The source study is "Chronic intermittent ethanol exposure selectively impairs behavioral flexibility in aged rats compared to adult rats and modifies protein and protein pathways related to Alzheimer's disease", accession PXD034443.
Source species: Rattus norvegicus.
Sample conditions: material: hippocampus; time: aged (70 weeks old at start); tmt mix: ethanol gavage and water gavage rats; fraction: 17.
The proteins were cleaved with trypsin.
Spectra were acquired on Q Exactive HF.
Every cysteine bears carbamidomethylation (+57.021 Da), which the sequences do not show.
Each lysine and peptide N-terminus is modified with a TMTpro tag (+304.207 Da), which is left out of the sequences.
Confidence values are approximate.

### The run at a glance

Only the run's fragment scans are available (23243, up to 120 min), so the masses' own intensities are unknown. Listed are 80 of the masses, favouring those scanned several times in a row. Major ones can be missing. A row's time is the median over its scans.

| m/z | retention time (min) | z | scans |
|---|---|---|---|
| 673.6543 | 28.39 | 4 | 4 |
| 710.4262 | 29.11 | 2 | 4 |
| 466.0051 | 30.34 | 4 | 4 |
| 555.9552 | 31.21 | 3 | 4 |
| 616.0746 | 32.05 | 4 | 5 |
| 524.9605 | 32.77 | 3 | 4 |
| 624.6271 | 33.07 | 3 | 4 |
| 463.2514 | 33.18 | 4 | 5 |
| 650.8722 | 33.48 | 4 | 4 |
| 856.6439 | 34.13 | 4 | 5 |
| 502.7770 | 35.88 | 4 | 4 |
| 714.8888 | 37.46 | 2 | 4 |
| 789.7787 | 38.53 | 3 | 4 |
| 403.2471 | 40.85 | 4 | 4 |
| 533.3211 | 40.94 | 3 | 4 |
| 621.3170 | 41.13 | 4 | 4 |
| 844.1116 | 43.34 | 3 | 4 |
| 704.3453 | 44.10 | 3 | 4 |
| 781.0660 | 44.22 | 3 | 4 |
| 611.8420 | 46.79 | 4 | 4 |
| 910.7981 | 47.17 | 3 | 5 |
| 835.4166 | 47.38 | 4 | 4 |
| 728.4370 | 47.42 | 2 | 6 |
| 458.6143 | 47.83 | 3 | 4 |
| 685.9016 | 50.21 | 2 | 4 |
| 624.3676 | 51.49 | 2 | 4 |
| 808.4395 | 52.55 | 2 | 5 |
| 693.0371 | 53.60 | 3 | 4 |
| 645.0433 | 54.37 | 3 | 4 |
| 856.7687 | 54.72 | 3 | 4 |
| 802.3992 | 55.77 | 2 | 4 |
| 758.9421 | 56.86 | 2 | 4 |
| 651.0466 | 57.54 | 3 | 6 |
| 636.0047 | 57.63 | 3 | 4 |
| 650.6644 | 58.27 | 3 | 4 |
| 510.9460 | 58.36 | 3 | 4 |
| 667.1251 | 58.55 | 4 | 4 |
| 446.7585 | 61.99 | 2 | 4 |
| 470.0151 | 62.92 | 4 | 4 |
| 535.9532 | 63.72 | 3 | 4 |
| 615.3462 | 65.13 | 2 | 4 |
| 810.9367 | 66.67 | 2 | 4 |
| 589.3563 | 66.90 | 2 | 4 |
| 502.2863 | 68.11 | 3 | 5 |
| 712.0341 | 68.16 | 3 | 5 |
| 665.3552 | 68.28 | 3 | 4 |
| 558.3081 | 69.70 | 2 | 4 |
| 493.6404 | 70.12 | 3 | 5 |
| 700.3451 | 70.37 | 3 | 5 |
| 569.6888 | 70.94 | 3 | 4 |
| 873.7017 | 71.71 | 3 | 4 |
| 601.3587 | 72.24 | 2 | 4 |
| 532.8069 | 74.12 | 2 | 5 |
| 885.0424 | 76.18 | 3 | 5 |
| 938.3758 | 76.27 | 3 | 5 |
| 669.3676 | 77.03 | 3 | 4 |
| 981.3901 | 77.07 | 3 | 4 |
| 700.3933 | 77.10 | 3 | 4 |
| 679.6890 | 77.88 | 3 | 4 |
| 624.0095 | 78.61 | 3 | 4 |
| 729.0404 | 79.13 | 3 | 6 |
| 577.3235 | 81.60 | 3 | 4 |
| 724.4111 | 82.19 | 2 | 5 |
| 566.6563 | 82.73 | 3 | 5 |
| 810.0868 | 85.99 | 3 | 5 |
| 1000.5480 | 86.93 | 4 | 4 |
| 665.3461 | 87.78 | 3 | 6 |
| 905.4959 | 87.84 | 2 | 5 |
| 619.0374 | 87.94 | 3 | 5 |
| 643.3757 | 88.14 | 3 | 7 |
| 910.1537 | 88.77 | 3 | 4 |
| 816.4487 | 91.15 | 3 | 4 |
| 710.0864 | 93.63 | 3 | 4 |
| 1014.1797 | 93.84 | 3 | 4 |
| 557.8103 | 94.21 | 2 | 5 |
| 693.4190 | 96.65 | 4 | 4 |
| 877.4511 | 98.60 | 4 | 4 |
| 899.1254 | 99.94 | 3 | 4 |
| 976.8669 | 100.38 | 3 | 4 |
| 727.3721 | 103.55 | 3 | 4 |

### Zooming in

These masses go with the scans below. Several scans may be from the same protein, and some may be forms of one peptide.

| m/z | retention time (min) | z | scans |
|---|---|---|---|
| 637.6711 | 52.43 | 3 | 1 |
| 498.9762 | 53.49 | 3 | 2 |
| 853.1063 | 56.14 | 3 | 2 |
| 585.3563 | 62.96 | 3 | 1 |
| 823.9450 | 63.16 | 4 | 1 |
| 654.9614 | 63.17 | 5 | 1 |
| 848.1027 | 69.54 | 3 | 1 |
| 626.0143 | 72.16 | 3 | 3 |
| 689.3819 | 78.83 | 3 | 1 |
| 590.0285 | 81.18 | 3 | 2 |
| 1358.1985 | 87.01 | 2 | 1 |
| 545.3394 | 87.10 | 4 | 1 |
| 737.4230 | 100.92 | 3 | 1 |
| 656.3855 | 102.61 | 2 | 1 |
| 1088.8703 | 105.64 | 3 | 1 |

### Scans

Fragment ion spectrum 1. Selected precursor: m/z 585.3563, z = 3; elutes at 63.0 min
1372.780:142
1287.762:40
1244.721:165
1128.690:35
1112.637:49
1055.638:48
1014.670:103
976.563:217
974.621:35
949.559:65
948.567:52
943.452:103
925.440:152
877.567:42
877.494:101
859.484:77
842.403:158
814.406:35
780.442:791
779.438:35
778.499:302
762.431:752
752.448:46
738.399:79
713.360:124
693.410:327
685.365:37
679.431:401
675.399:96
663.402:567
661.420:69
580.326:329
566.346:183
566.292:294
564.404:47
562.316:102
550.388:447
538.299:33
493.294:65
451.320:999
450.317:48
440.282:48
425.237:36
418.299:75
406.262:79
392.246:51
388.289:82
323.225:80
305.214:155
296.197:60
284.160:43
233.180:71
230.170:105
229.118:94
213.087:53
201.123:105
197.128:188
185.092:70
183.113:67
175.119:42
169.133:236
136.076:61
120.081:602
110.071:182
What each peak is: 451.320 = y1+ +K, 550.388 = y2+ +V, 679.431 = y3+ +E, 778.499 = y4+ +V, 877.567 = y5+ +V, 974.621 = y6+ +P, 392.246 = b1+ +S, 493.294 = b2+ +T, 580.326 = b3+ +S, 693.410 = b4+ +I, 780.442 = b5+ +S, 877.494 = b6+ +P, 976.563 = b7+ +V, 661.420 = y3-H2O+, 562.316 = b3-H2O+, 675.399 = b4-H2O+, 762.431 = b5-H2O+, 859.484 = b6-H2O+, 752.448 = a5+, 948.567 = a7+, 169.133 = internal PV-CO, 183.113 = internal SI-H2O, 185.092 = internal SP, 197.128 = internal PV, 201.123 = internal SI, 229.118 = internal VE, 284.160 = internal SPV, 296.197 = internal PVV, 425.237 = internal PVVE, 305.214 = tag ion
First choice: STSISPVVEVK, 0.99

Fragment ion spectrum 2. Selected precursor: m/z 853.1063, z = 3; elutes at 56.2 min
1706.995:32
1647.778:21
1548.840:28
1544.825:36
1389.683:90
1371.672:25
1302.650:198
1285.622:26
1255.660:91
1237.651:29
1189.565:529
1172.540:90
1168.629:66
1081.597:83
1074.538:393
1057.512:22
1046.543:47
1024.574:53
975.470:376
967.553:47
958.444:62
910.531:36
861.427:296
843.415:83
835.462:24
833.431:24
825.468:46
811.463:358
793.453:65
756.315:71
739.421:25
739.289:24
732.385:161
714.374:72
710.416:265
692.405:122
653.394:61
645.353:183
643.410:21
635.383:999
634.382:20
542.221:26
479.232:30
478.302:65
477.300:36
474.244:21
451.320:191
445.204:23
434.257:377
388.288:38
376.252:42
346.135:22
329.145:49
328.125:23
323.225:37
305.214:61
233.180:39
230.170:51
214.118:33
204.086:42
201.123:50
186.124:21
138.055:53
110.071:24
What each peak is: 451.320 = y1+ +K, 653.394 = y2+ +W(ox), 710.416 = y3+ +G, 811.463 = y4+ +T, 910.531 = y5+ +V, 967.553 = y6+ +G, 1024.574 = y7+ +G, 1081.597 = y8+ +G, 1168.629 = y9+ +S, 1255.660 = y10+ +S, 434.257 = b1+ +E, 645.353 = b3+ +PN, 732.385 = b4+ +S, 861.427 = b5+ +E, 975.470 = b6+ +N, 1074.538 = b7+ +V, 1189.565 = b8+ +D, 1302.650 = b9+ +I, 1389.683 = b10+ +S, 1647.778 = b14+, 635.383 = y2-H2O+, 692.405 = y3-H2O+, 793.453 = y4-H2O+, 1237.651 = y10-H2O+, 714.374 = b4-H2O+, 843.415 = b5-H2O+, 958.444 = b6-NH3+, 1057.512 = b7-NH3+, 1172.540 = b8-NH3+, 1285.622 = b9-NH3+, 1371.672 = b10-H2O+, 833.431 = a5+, 1046.543 = a7+, 186.124 = internal NV-CO, 201.123 = internal IS, 214.118 = internal NV, 329.145 = internal NVD, 542.221 = internal PNSEN, 305.214 = tag ion
First choice: EPNSENVDISSGGGVTGW(ox)K, 0.90

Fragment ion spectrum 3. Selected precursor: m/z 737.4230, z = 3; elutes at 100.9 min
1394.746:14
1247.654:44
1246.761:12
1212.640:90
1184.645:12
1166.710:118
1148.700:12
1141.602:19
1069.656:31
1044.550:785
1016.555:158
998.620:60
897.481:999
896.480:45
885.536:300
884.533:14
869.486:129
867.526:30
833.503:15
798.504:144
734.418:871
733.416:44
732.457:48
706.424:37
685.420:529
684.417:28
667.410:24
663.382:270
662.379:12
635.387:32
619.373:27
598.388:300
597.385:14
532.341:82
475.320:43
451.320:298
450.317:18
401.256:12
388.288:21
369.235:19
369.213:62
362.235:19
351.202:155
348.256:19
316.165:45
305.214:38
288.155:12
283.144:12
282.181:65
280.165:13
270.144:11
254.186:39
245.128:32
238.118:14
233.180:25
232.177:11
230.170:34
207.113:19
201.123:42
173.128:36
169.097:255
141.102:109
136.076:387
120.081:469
What each peak is: 451.320 = y1+ +K, 598.388 = y2+ +F, 685.420 = y3+ +S, 798.504 = y4+ +L, 885.536 = y5+ +S, 998.620 = y6+ +I, 1069.656 = y7+ +A, 1166.710 = y8+ +P, 362.235 = b1+ +G, 475.320 = b2+ +L, 532.341 = b3+ +G, 663.382 = b4+ +M, 734.418 = b5+ +A, 897.481 = b6+ +Y, 1044.550 = b7+ +F, 1141.602 = b8+ +P, 1212.640 = b9+ +A, 667.410 = y3-H2O+, 867.526 = y5-H2O+, 1148.700 = y8-H2O+, 1394.746 = b11-H2O+, 635.387 = a4+, 706.424 = a5+, 869.486 = a6+, 1016.555 = a7+, 1184.645 = a9+, 141.102 = internal PA-CO, 169.097 = internal PA, 173.128 = internal IS-CO, 201.123 = internal IS, 245.128 = internal FP, 270.144 = internal SLS-H2O, 282.181 = internal PAI, 288.155 = internal SLS, 316.165 = internal FPA, 369.213 = internal PAIS, 120.081 = imm(F), 136.076 = imm(Y), 305.214 = tag ion
First choice: GLGMAYFPAISLSFK, 0.99

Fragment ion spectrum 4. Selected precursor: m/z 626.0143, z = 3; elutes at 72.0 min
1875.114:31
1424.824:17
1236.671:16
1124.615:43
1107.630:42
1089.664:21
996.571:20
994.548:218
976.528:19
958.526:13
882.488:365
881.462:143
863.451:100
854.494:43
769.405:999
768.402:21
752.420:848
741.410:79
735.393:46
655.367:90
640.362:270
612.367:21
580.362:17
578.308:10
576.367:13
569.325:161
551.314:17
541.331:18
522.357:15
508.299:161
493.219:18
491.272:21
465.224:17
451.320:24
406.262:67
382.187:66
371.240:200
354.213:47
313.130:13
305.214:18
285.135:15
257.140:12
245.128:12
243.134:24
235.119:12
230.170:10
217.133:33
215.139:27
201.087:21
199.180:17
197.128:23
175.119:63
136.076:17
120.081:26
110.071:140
What each peak is: 175.119 = y1+ +R, 371.240 = y3+ +PV, 508.299 = y4+ +H, 655.367 = y5+ +F, 752.420 = y6+ +P, 881.462 = y7+ +E, 994.548 = y8+ +L, 1107.630 = y9+ +I, 1236.671 = y10+ +E, 406.262 = b1+ +T, 569.325 = b2+ +Y, 640.362 = b3+ +A, 769.405 = b4+ +E, 882.488 = b5+ +I, 1124.615 = b7+ +LE, 354.213 = y3-NH3+, 491.272 = y4-NH3+, 735.393 = y6-NH3+, 863.451 = y7-H2O+, 976.528 = y8-H2O+, 551.314 = b2-H2O+, 541.331 = a2+, 612.367 = a3+, 741.410 = a4+, 854.494 = a5+, 197.128 = internal PV, 201.087 = internal AE, 215.139 = internal EI-CO, 217.133 = internal PF-CO, 235.119 = internal HP, 243.134 = internal EI, 245.128 = internal PF, 257.140 = internal FH-CO, 285.135 = internal FH, 382.187 = internal PFH, 578.308 = internal PFHPV, 110.071 = imm(H), 120.081 = imm(F), 136.076 = imm(Y), 305.214 = tag ion
First choice: TYAEILEPFHPVR, 0.99

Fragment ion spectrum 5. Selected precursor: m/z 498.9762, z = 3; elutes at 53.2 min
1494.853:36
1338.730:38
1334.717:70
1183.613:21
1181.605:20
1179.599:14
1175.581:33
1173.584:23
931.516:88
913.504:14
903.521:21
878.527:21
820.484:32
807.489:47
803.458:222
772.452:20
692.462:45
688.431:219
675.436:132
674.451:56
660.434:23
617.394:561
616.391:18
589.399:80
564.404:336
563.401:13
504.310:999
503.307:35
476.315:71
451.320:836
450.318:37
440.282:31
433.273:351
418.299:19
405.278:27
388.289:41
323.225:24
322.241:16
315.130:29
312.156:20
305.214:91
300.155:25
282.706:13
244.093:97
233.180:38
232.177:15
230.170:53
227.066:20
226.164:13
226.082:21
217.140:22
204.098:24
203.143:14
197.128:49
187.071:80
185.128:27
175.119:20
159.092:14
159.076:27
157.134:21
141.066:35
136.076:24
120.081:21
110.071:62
What each peak is: 451.320 = y1+ +K, 226.164 = y1++, 564.404 = y2+ +L, 282.706 = y2++, 692.462 = y3+ +Q, 807.489 = y4+ +D, 878.527 = y5+ +A, 433.273 = b1+ +Q, 504.310 = b2+ +A, 617.394 = b3+ +L, 688.431 = b4+ +A, 803.458 = b5+ +D, 931.516 = b6+ +Q, 674.451 = y3-H2O+, 675.436 = y3-NH3+, 913.504 = b6-H2O+, 405.278 = a1+, 476.315 = a2+, 589.399 = a3+, 660.434 = a4+, 903.521 = a6+, 157.134 = internal AL-CO, 159.076 = internal AD-CO, 185.128 = internal AL, 187.071 = internal AD, 244.093 = internal DQ, 300.155 = internal LAD, 315.130 = internal ADQ, 305.214 = tag ion
First choice: QALADQLK, 0.99

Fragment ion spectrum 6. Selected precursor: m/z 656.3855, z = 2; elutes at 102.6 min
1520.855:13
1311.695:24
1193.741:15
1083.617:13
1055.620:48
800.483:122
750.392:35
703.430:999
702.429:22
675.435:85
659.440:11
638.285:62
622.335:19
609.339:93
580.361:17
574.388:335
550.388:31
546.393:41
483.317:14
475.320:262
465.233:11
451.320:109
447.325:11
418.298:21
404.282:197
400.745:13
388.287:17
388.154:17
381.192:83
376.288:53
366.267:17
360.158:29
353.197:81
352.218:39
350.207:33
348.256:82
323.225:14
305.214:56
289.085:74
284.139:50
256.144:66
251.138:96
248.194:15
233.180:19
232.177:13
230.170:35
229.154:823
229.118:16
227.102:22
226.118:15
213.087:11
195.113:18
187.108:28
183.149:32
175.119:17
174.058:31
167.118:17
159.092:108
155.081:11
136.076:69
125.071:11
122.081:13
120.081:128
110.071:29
What each peak is: 229.154 = y2+ +PL, 609.339 = y5+ +PPW, 404.282 = b1+ +V, 475.320 = b2+ +A, 574.388 = b3+ +V, 703.430 = b4+ +E, 800.483 = b5+ +P, 1083.617 = b7+ +PW, 376.288 = a1+, 447.325 = a2+, 546.393 = a3+, 675.435 = a4+, 1055.620 = a7+, 167.118 = internal PP-CO, 195.113 = internal PP, 227.102 = internal EP, 229.118 = internal VE, 256.144 = internal PW-CO, 284.139 = internal PW, 381.192 = internal PPW, 159.092 = imm(W), 305.214 = tag ion
First choice: VAVEPPWPL, 0.98

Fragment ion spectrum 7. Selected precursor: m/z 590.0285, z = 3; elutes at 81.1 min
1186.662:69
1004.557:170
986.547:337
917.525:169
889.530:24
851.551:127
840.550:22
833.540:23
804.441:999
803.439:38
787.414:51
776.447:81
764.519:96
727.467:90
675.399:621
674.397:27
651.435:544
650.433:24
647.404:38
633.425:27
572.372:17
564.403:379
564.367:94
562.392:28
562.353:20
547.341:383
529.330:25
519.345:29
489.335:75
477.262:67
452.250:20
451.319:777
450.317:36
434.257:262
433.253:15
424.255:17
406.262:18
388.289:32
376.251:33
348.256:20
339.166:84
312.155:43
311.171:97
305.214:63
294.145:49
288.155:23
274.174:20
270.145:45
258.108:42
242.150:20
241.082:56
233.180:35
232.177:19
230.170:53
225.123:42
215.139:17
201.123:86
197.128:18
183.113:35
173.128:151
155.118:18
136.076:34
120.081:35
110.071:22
What each peak is: 451.319 = y1+ +K, 564.403 = y2+ +I, 651.435 = y3+ +S, 764.519 = y4+ +L, 851.551 = y5+ +S, 434.257 = b1+ +E, 547.341 = b2+ +L, 675.399 = b3+ +Q, 804.441 = b4+ +E, 917.525 = b5+ +L, 1004.557 = b6+ +S, 633.425 = y3-H2O+, 833.540 = y5-H2O+, 529.330 = b2-H2O+, 787.414 = b4-NH3+, 986.547 = b6-H2O+, 1186.662 = b8-H2O+, 406.262 = a1+, 519.345 = a2+, 647.404 = a3+, 776.447 = a4+, 889.530 = a5+, 173.128 = internal LS-CO, 183.113 = internal LS-H2O, 201.123 = internal LS, 242.150 = internal LQ, 258.108 = internal QE, 270.145 = internal SLS-H2O, 288.155 = internal SLS, 305.214 = tag ion
First choice: ELQELSLSIK, 0.99

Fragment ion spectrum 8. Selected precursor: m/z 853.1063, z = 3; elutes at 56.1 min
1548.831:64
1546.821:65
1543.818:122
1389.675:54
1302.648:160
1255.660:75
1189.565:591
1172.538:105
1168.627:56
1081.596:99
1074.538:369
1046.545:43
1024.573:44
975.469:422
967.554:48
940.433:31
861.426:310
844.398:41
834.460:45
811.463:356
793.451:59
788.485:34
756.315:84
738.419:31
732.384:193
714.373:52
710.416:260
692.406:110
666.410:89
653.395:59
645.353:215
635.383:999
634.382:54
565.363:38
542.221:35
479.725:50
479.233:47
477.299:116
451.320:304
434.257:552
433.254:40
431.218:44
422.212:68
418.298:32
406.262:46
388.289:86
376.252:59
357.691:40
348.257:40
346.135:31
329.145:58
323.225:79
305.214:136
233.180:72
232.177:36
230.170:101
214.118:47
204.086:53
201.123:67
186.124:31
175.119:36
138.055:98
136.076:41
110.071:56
Same precursor as scan 2 and at about the same time. Shared peaks include that scan's y2+, y3+, y4+, y6+, y7+, y8+, y9+ and y10+.
What each peak is: 451.320 = y1+ +K, 653.395 = y2+ +W(ox), 710.416 = y3+ +G, 811.463 = y4+ +T, 967.554 = y6+ +GV, 1024.573 = y7+ +G, 1081.596 = y8+ +G, 1168.627 = y9+ +S, 1255.660 = y10+ +S, 434.257 = b1+ +E, 645.353 = b3+ +PN, 732.384 = b4+ +S, 861.426 = b5+ +E, 975.469 = b6+ +N, 1074.538 = b7+ +V, 1189.565 = b8+ +D, 1302.648 = b9+ +I, 1389.675 = b10+ +S, 635.383 = y2-H2O+, 692.406 = y3-H2O+, 793.451 = y4-H2O+, 714.373 = b4-H2O+, 844.398 = b5-NH3+, 1172.538 = b8-NH3+, 406.262 = a1+, 1046.545 = a7+, 186.124 = internal NV-CO, 201.123 = internal IS, 214.118 = internal NV, 329.145 = internal NVD, 542.221 = internal PNSEN, 305.214 = tag ion
First choice: EPNSENVDISSGGGVTGW(ox)K, 0.90

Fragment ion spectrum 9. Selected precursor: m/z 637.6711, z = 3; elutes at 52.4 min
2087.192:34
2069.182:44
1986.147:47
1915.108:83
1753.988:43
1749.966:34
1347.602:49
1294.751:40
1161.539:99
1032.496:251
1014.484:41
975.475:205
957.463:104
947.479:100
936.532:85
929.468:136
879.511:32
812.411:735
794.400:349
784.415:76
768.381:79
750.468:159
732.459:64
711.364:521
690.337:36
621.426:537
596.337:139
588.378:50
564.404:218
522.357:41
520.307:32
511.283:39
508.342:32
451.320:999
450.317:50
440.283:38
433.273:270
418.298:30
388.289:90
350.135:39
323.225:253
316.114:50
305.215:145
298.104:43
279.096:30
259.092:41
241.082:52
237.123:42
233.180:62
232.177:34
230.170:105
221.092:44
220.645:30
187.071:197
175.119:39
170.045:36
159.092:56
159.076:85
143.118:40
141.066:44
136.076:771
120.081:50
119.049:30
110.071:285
What each peak is: 451.320 = y1+ +K, 564.404 = y2+ +L, 621.426 = y3+ +G, 750.468 = y4+ +E, 879.511 = y5+ +E, 936.532 = y6+ +G, 433.273 = b1+ +Q, 596.337 = b2+ +Y, 711.364 = b3+ +D, 812.411 = b4+ +T, 975.475 = b5+ +Y, 1032.496 = b6+ +G, 1161.539 = b7+ +E, 1347.602 = b9+ +EG, 732.459 = y4-H2O+, 794.400 = b4-H2O+, 957.463 = b5-H2O+, 1014.484 = b6-H2O+, 784.415 = a4+, 947.479 = a5+, 159.076 = internal GE-CO, 187.071 = internal GE, 221.092 = internal YG, 241.082 = internal EE-H2O, 259.092 = internal EE, 279.096 = internal YD, 298.104 = internal GEE-H2O, 316.114 = internal GEE, 350.135 = internal YGE, 136.076 = imm(Y), 305.215 = tag ion
First choice: QYDTYGEEGLK, 0.99

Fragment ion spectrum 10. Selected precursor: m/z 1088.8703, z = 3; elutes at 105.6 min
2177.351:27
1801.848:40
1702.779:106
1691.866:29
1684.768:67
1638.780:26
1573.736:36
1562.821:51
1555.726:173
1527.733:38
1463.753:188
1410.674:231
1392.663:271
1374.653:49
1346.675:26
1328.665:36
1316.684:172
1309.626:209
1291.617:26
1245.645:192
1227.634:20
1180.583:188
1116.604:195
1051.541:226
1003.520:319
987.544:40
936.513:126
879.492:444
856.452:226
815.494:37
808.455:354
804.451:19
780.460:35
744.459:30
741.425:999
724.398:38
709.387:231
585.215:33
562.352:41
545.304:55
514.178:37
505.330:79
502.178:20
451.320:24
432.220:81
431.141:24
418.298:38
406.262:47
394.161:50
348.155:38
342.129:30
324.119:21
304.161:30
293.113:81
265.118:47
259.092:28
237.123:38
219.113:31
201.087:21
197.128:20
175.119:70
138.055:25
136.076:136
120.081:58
What each peak is: 175.119 = y1+ +R, 304.161 = y2+ +E, 432.220 = y3+ +Q, 545.304 = y4+ +I, 741.425 = y6+ +PV, 856.452 = y7+ +D, 1003.520 = y8+ +F, 1116.604 = y9+ +L, 1245.645 = y10+ +E, 1316.684 = y11+ +A, 1463.753 = y12+ +F, 1562.821 = y13+ +V, 1691.866 = y14+ +E, 406.262 = b1+ +T, 505.330 = b2+ +V, 562.352 = b3+ +G, 709.387 = b4+ +M(ox), 808.455 = b5+ +V, 879.492 = b6+ +A, 936.513 = b7+ +G, 1051.541 = b8+ +D, 1180.583 = b9+ +E, 1309.626 = b10+ +E, 1410.674 = b11+ +T, 1573.736 = b12+ +Y, 1702.779 = b13+ +E, 1801.848 = b14+ +V, 724.398 = y6-NH3+, 1227.634 = y10-H2O+, 744.459 = b5-CH4SO+, 815.494 = b6-CH4SO+, 987.544 = b8-CH4SO+, 1291.617 = b10-H2O+, 1346.675 = b11-CH4SO+, 1392.663 = b11-H2O+, 1555.726 = b12-H2O+, 1638.780 = b13-CH4SO+, 1684.768 = b13-H2O+, 780.460 = a5+, 197.128 = internal PV, 201.087 = internal AE, 219.113 = internal FA, 237.123 = internal TY-CO, 259.092 = internal EE, 265.118 = internal TY, 293.113 = internal YE, 348.155 = internal FAE, 394.161 = internal ETY, 431.141 = internal GDEE, 120.081 = imm(F), 136.076 = imm(Y)
First choice: TVGM(ox)VAGDEETYEVFAELFDPVIQER, 0.99

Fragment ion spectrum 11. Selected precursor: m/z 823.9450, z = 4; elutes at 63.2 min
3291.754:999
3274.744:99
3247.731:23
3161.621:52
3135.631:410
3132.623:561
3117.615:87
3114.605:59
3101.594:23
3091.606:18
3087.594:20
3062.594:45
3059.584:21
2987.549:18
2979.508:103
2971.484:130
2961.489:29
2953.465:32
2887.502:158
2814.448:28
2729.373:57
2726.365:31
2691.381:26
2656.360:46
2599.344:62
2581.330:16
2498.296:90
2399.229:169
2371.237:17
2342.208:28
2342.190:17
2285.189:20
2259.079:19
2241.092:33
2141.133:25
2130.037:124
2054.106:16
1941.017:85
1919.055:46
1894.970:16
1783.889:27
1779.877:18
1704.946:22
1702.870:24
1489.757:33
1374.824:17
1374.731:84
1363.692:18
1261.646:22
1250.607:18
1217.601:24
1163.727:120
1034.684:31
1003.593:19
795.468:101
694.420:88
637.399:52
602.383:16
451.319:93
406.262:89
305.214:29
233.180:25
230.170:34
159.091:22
What each peak is: 451.319 = y1+ +K, 637.399 = y2+ +W, 694.420 = y3+ +G, 795.468 = y4+ +T, 1489.757 = y12+, 1702.870 = y14+ +NV, 2130.037 = y18+, 2259.079 = y19+ +E, 2691.381 = y20+ +K, 2887.502 = y22+ +PV, 406.262 = b1+ +T, 602.383 = b3+ +PV, 1034.684 = b4+ +K, 1163.727 = b5+ +E, 1374.824 = b7+ +PN, 1704.946 = b10+ +SEN, 1941.017 = b12+ +VD(na), 2054.106 = b13+ +I, 2141.133 = b14+ +S, 2285.189 = b16+ +SG, 2342.208 = b17+ +G, 2399.229 = b18+ +G, 2498.296 = b19+ +V, 2599.344 = b20+ +T, 2656.360 = b21+ +G, 2581.330 = b20-H2O+, 2371.237 = a18+, 159.091 = imm(W), 305.214 = tag ion
First choice: TPVKEPNSENVDISSGGGVTGWK with a sodium ion in place of a proton (+21.982 Da); the site is not settled, 0.90

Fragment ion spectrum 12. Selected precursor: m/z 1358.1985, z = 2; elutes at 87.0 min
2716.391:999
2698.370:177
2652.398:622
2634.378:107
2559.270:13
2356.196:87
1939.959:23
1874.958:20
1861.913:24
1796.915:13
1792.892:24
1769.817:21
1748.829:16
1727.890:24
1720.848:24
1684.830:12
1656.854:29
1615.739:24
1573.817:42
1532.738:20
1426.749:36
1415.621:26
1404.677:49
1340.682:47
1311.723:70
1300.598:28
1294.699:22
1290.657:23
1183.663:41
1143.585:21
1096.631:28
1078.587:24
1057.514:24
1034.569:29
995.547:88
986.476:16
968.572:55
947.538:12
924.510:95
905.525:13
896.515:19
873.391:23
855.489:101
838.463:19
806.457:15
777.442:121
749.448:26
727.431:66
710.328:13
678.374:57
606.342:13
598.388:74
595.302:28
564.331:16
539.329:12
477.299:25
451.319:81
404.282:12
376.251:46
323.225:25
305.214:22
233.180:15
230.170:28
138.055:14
What each peak is: 451.319 = y1+ +K, 598.388 = y2+ +F, 727.431 = y3+ +E, 855.489 = y4+ +Q, 968.572 = y5+ +I, 1096.631 = y6+ +Q, 1183.663 = y7+ +S, 1311.723 = y8+ +Q, 1426.749 = y9+ +D, 1573.817 = y10+ +F, 1720.848 = y11+ +M(ox), 376.251 = b1+ +A, 477.299 = b2+ +T, 564.331 = b3+ +S, 678.374 = b4+ +N, 777.442 = b5+ +V, 924.510 = b6+ +F, 995.547 = b7+ +A, 1404.677 = b10+ +M(ox)FD, 1532.738 = b11+ +Q, 838.463 = y4-NH3+, 1294.699 = y8-NH3+, 1656.854 = y11-CH4SO+, 1727.890 = y12-CH4SO+, 1874.958 = y13-CH4SO+, 1078.587 = b8-CH4SO+, 1340.682 = b10-CH4SO+, 1796.915 = b14-CH4SO+, 749.448 = a5+, 896.515 = a6+, 305.214 = tag ion
First choice: ATSNVFAM(ox)FDQSQIQEFK, 0.99

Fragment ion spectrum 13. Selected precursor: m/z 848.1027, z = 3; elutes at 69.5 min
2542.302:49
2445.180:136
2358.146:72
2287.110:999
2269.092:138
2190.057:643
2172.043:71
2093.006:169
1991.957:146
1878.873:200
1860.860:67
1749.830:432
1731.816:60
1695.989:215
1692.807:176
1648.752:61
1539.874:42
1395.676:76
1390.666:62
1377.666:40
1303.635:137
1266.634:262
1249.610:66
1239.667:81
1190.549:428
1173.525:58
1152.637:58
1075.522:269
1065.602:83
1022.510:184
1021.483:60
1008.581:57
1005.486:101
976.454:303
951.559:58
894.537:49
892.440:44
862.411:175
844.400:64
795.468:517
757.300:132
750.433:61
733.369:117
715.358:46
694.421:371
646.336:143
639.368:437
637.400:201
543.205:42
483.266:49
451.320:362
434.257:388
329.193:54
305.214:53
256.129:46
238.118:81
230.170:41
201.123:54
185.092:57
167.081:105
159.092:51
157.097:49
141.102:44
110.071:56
Against scan 11, the neutral mass is about 750.46 Da lighter. Shared peaks include scan 11's y1+, y2+, y3+ and y4+. Shifted by that mass: that scan's b12+ to 1190.549 (b8+ here), b13+ to 1303.635 (b9+ here), b14+ to 1390.666 (b10+ here), b18+ to 1648.752 (b14+ here).
What each peak is: 451.320 = y1+ +K, 637.400 = y2+ +W, 694.421 = y3+ +G, 795.468 = y4+ +T, 894.537 = y5+ +V, 951.559 = y6+ +G, 1008.581 = y7+ +G, 1065.602 = y8+ +G, 1152.637 = y9+ +S, 1239.667 = y10+ +S, 434.257 = b1+ +E, 646.336 = b3+ +PN(deam), 733.369 = b4+ +S, 862.411 = b5+ +E, 976.454 = b6+ +N, 1075.522 = b7+ +V, 1190.549 = b8+ +D, 1303.635 = b9+ +I, 1390.666 = b10+ +S, 1648.752 = b14+, 715.358 = b4-H2O+, 844.400 = b5-H2O+, 1173.525 = b8-NH3+, 2542.302 = prec+, 157.097 = internal GV, 201.123 = internal IS, 543.205 = internal PN(deam)SEN, 159.092 = imm(W), 305.214 = tag ion
First choice: EPN(deam)SENVDISSGGGVTGWK, 0.98

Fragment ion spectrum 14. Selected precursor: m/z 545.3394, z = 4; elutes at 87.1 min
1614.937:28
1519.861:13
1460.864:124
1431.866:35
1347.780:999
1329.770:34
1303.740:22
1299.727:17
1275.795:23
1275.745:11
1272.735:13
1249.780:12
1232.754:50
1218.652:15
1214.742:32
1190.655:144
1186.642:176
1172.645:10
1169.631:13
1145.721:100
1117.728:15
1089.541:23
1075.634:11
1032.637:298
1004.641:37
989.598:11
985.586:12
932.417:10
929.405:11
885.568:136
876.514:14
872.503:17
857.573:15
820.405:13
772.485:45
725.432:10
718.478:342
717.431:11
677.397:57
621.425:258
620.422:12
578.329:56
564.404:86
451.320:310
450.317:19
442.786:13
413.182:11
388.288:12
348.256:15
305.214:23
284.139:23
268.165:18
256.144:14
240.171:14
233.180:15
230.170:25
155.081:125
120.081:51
What each peak is: 451.320 = y1+ +K, 564.404 = y2+ +L, 621.425 = y3+ +G, 718.478 = y4+ +P, 677.397 = b4+, 1460.864 = b11+, 1614.937 = b13+ +PG, 348.256 = a1+, 155.081 = internal GP, 268.165 = internal PGL, 120.081 = imm(F), 305.214 = tag ion
First choice: AGPFSRLLSARPGLK, 0.99

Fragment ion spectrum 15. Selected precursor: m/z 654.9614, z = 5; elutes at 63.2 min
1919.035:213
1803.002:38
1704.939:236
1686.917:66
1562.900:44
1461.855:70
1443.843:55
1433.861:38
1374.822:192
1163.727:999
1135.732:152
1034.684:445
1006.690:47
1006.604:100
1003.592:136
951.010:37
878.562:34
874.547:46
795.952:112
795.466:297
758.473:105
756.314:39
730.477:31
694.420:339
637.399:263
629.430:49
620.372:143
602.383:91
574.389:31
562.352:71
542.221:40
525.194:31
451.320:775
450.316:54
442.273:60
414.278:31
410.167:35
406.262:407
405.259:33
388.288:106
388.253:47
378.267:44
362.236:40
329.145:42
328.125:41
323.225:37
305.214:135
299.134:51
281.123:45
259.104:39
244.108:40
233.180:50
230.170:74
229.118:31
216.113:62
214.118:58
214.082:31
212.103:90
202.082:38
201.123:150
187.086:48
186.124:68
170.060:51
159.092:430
Compared with scan 11, the neutral mass is about 21.98 Da lighter. Recurring here: scan 11's b4+, b5+, b7+, b10+, y1+, y2+, y3+ and y4+. Shifted by that mass: scan 11's b12+ to 1919.035.
What each peak is: 451.320 = y1+ +K, 637.399 = y2+ +W, 694.420 = y3+ +G, 795.466 = y4+ +T, 406.262 = b1+ +T, 602.383 = b3+ +PV, 1034.684 = b4+ +K, 1163.727 = b5+ +E, 1374.822 = b7+ +PN, 1461.855 = b8+ +S, 795.952 = b9++ +E, 1704.939 = b10+ +N, 1919.035 = b12+ +VD, 620.372 = y2-NH3+, 1443.843 = b8-H2O+, 1686.917 = b10-H2O+, 951.010 = b12-H2O++, 378.267 = a1+, 574.389 = a3+, 1006.690 = a4+, 1135.732 = a5+, 1433.861 = a8+, 186.124 = internal NV-CO, 201.123 = internal IS, 202.082 = internal NS, 212.103 = internal PN, 214.118 = internal NV, 216.113 = internal GW-CO, 229.118 = internal DI, 244.108 = internal GW, 259.104 = internal SGGG, 281.123 = internal PNS-H2O, 299.134 = internal PNS, 329.145 = internal NVD, 542.221 = internal PNSEN, 562.352 = internal KE, 629.430 = internal PVK, 758.473 = internal PVKE, 159.092 = imm(W), 305.214 = tag ion
First choice: TPVKEPNSENVDISSGGGVTGWK, 0.99

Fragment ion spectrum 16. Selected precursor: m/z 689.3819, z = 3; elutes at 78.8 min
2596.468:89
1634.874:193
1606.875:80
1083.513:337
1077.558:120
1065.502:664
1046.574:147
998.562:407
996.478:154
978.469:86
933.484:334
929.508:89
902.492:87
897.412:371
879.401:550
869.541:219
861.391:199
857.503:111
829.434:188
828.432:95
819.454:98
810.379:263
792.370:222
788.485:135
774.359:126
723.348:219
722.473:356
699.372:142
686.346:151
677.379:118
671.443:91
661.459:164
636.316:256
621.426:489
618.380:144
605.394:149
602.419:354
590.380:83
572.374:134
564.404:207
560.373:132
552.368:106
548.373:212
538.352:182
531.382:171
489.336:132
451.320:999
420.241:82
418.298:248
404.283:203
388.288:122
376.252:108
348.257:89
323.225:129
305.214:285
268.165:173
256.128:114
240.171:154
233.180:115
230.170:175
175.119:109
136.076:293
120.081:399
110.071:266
What each peak is: 451.320 = y1+ +K, 564.404 = y2+ +I, 621.426 = y3+ +G, 722.473 = y4+ +T, 869.541 = y5+ +F, 420.241 = b1+ +D, 636.316 = b3+ +TD, 723.348 = b4+ +S, 810.379 = b5+ +S, 897.412 = b6+ +S, 996.478 = b7+ +V, 1083.513 = b8+ +S, 792.370 = b5-H2O+, 879.401 = b6-H2O+, 978.469 = b7-H2O+, 1065.502 = b8-H2O+, 120.081 = imm(F), 305.214 = tag ion
First choice: DTDSSSVSIFTGIK isolated at M+1, 0.99

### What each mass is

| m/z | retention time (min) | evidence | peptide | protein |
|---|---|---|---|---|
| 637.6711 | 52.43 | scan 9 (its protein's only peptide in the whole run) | QYDTYGEEGLK | Dnajb11 (rests on one peptide) |
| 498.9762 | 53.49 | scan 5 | QALADQLK | Ufl1 |
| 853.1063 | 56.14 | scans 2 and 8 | EPNSENVDISSGGGVTGW(ox)K | Rab10 |
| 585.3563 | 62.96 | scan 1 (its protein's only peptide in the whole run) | STSISPVVEVK | Sh3bp4 (rests on one peptide) |
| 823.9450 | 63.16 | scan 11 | TPVKEPNSENVDISSGGGVTGWK and a sodium ion in place of a proton (+21.982 Da), position not fixed by the fragments | Rab10 |
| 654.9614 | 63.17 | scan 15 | TPVKEPNSENVDISSGGGVTGWK | Rab10 |
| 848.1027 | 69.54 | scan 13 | EPN(deam)SENVDISSGGGVTGWK | Rab10 |
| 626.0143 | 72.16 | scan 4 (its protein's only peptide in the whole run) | TYAEILEPFHPVR | Ndufc2 (rests on one peptide) |
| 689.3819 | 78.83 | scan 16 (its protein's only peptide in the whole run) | DTDSSSVSIFTGIK isolated at M+1 | Ctnnal1 (rests on one peptide) |
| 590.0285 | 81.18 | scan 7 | ELQELSLSIK | Ufl1 |
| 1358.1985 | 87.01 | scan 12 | ATSNVFAM(ox)FDQSQIQEFK | Rlc-a (or a close relative) |
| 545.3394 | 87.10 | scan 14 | AGPFSRLLSARPGLK | Ckmt1 |
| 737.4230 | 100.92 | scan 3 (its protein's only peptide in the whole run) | GLGMAYFPAISLSFK | Rnf123 (rests on one peptide) |
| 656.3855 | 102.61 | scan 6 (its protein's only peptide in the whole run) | VAVEPPWPL | Atat1 (rests on one peptide) |
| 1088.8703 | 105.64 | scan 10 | TVGM(ox)VAGDEETYEVFAELFDPVIQER | Ckmt1 |

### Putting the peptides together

- Scans 2, 8, 11, 13 and 15: 2 peptides of Ras-related protein Rab-10 (Rab10, P35281). These scans cover residues 174-196 of its 200 residues.
- Scans 5 and 7: 2 peptides of E3 UFM1-protein ligase 1 (Ufl1, B2GV24). These scans cover residues 669-676 and 770-779 of its 793 residues.
- Scans 10 and 14: 2 peptides of Creatine kinase U-type, mitochondrial (Ckmt1, P25809). These scans cover residues 2-16 and 105-130 of its 418 residues.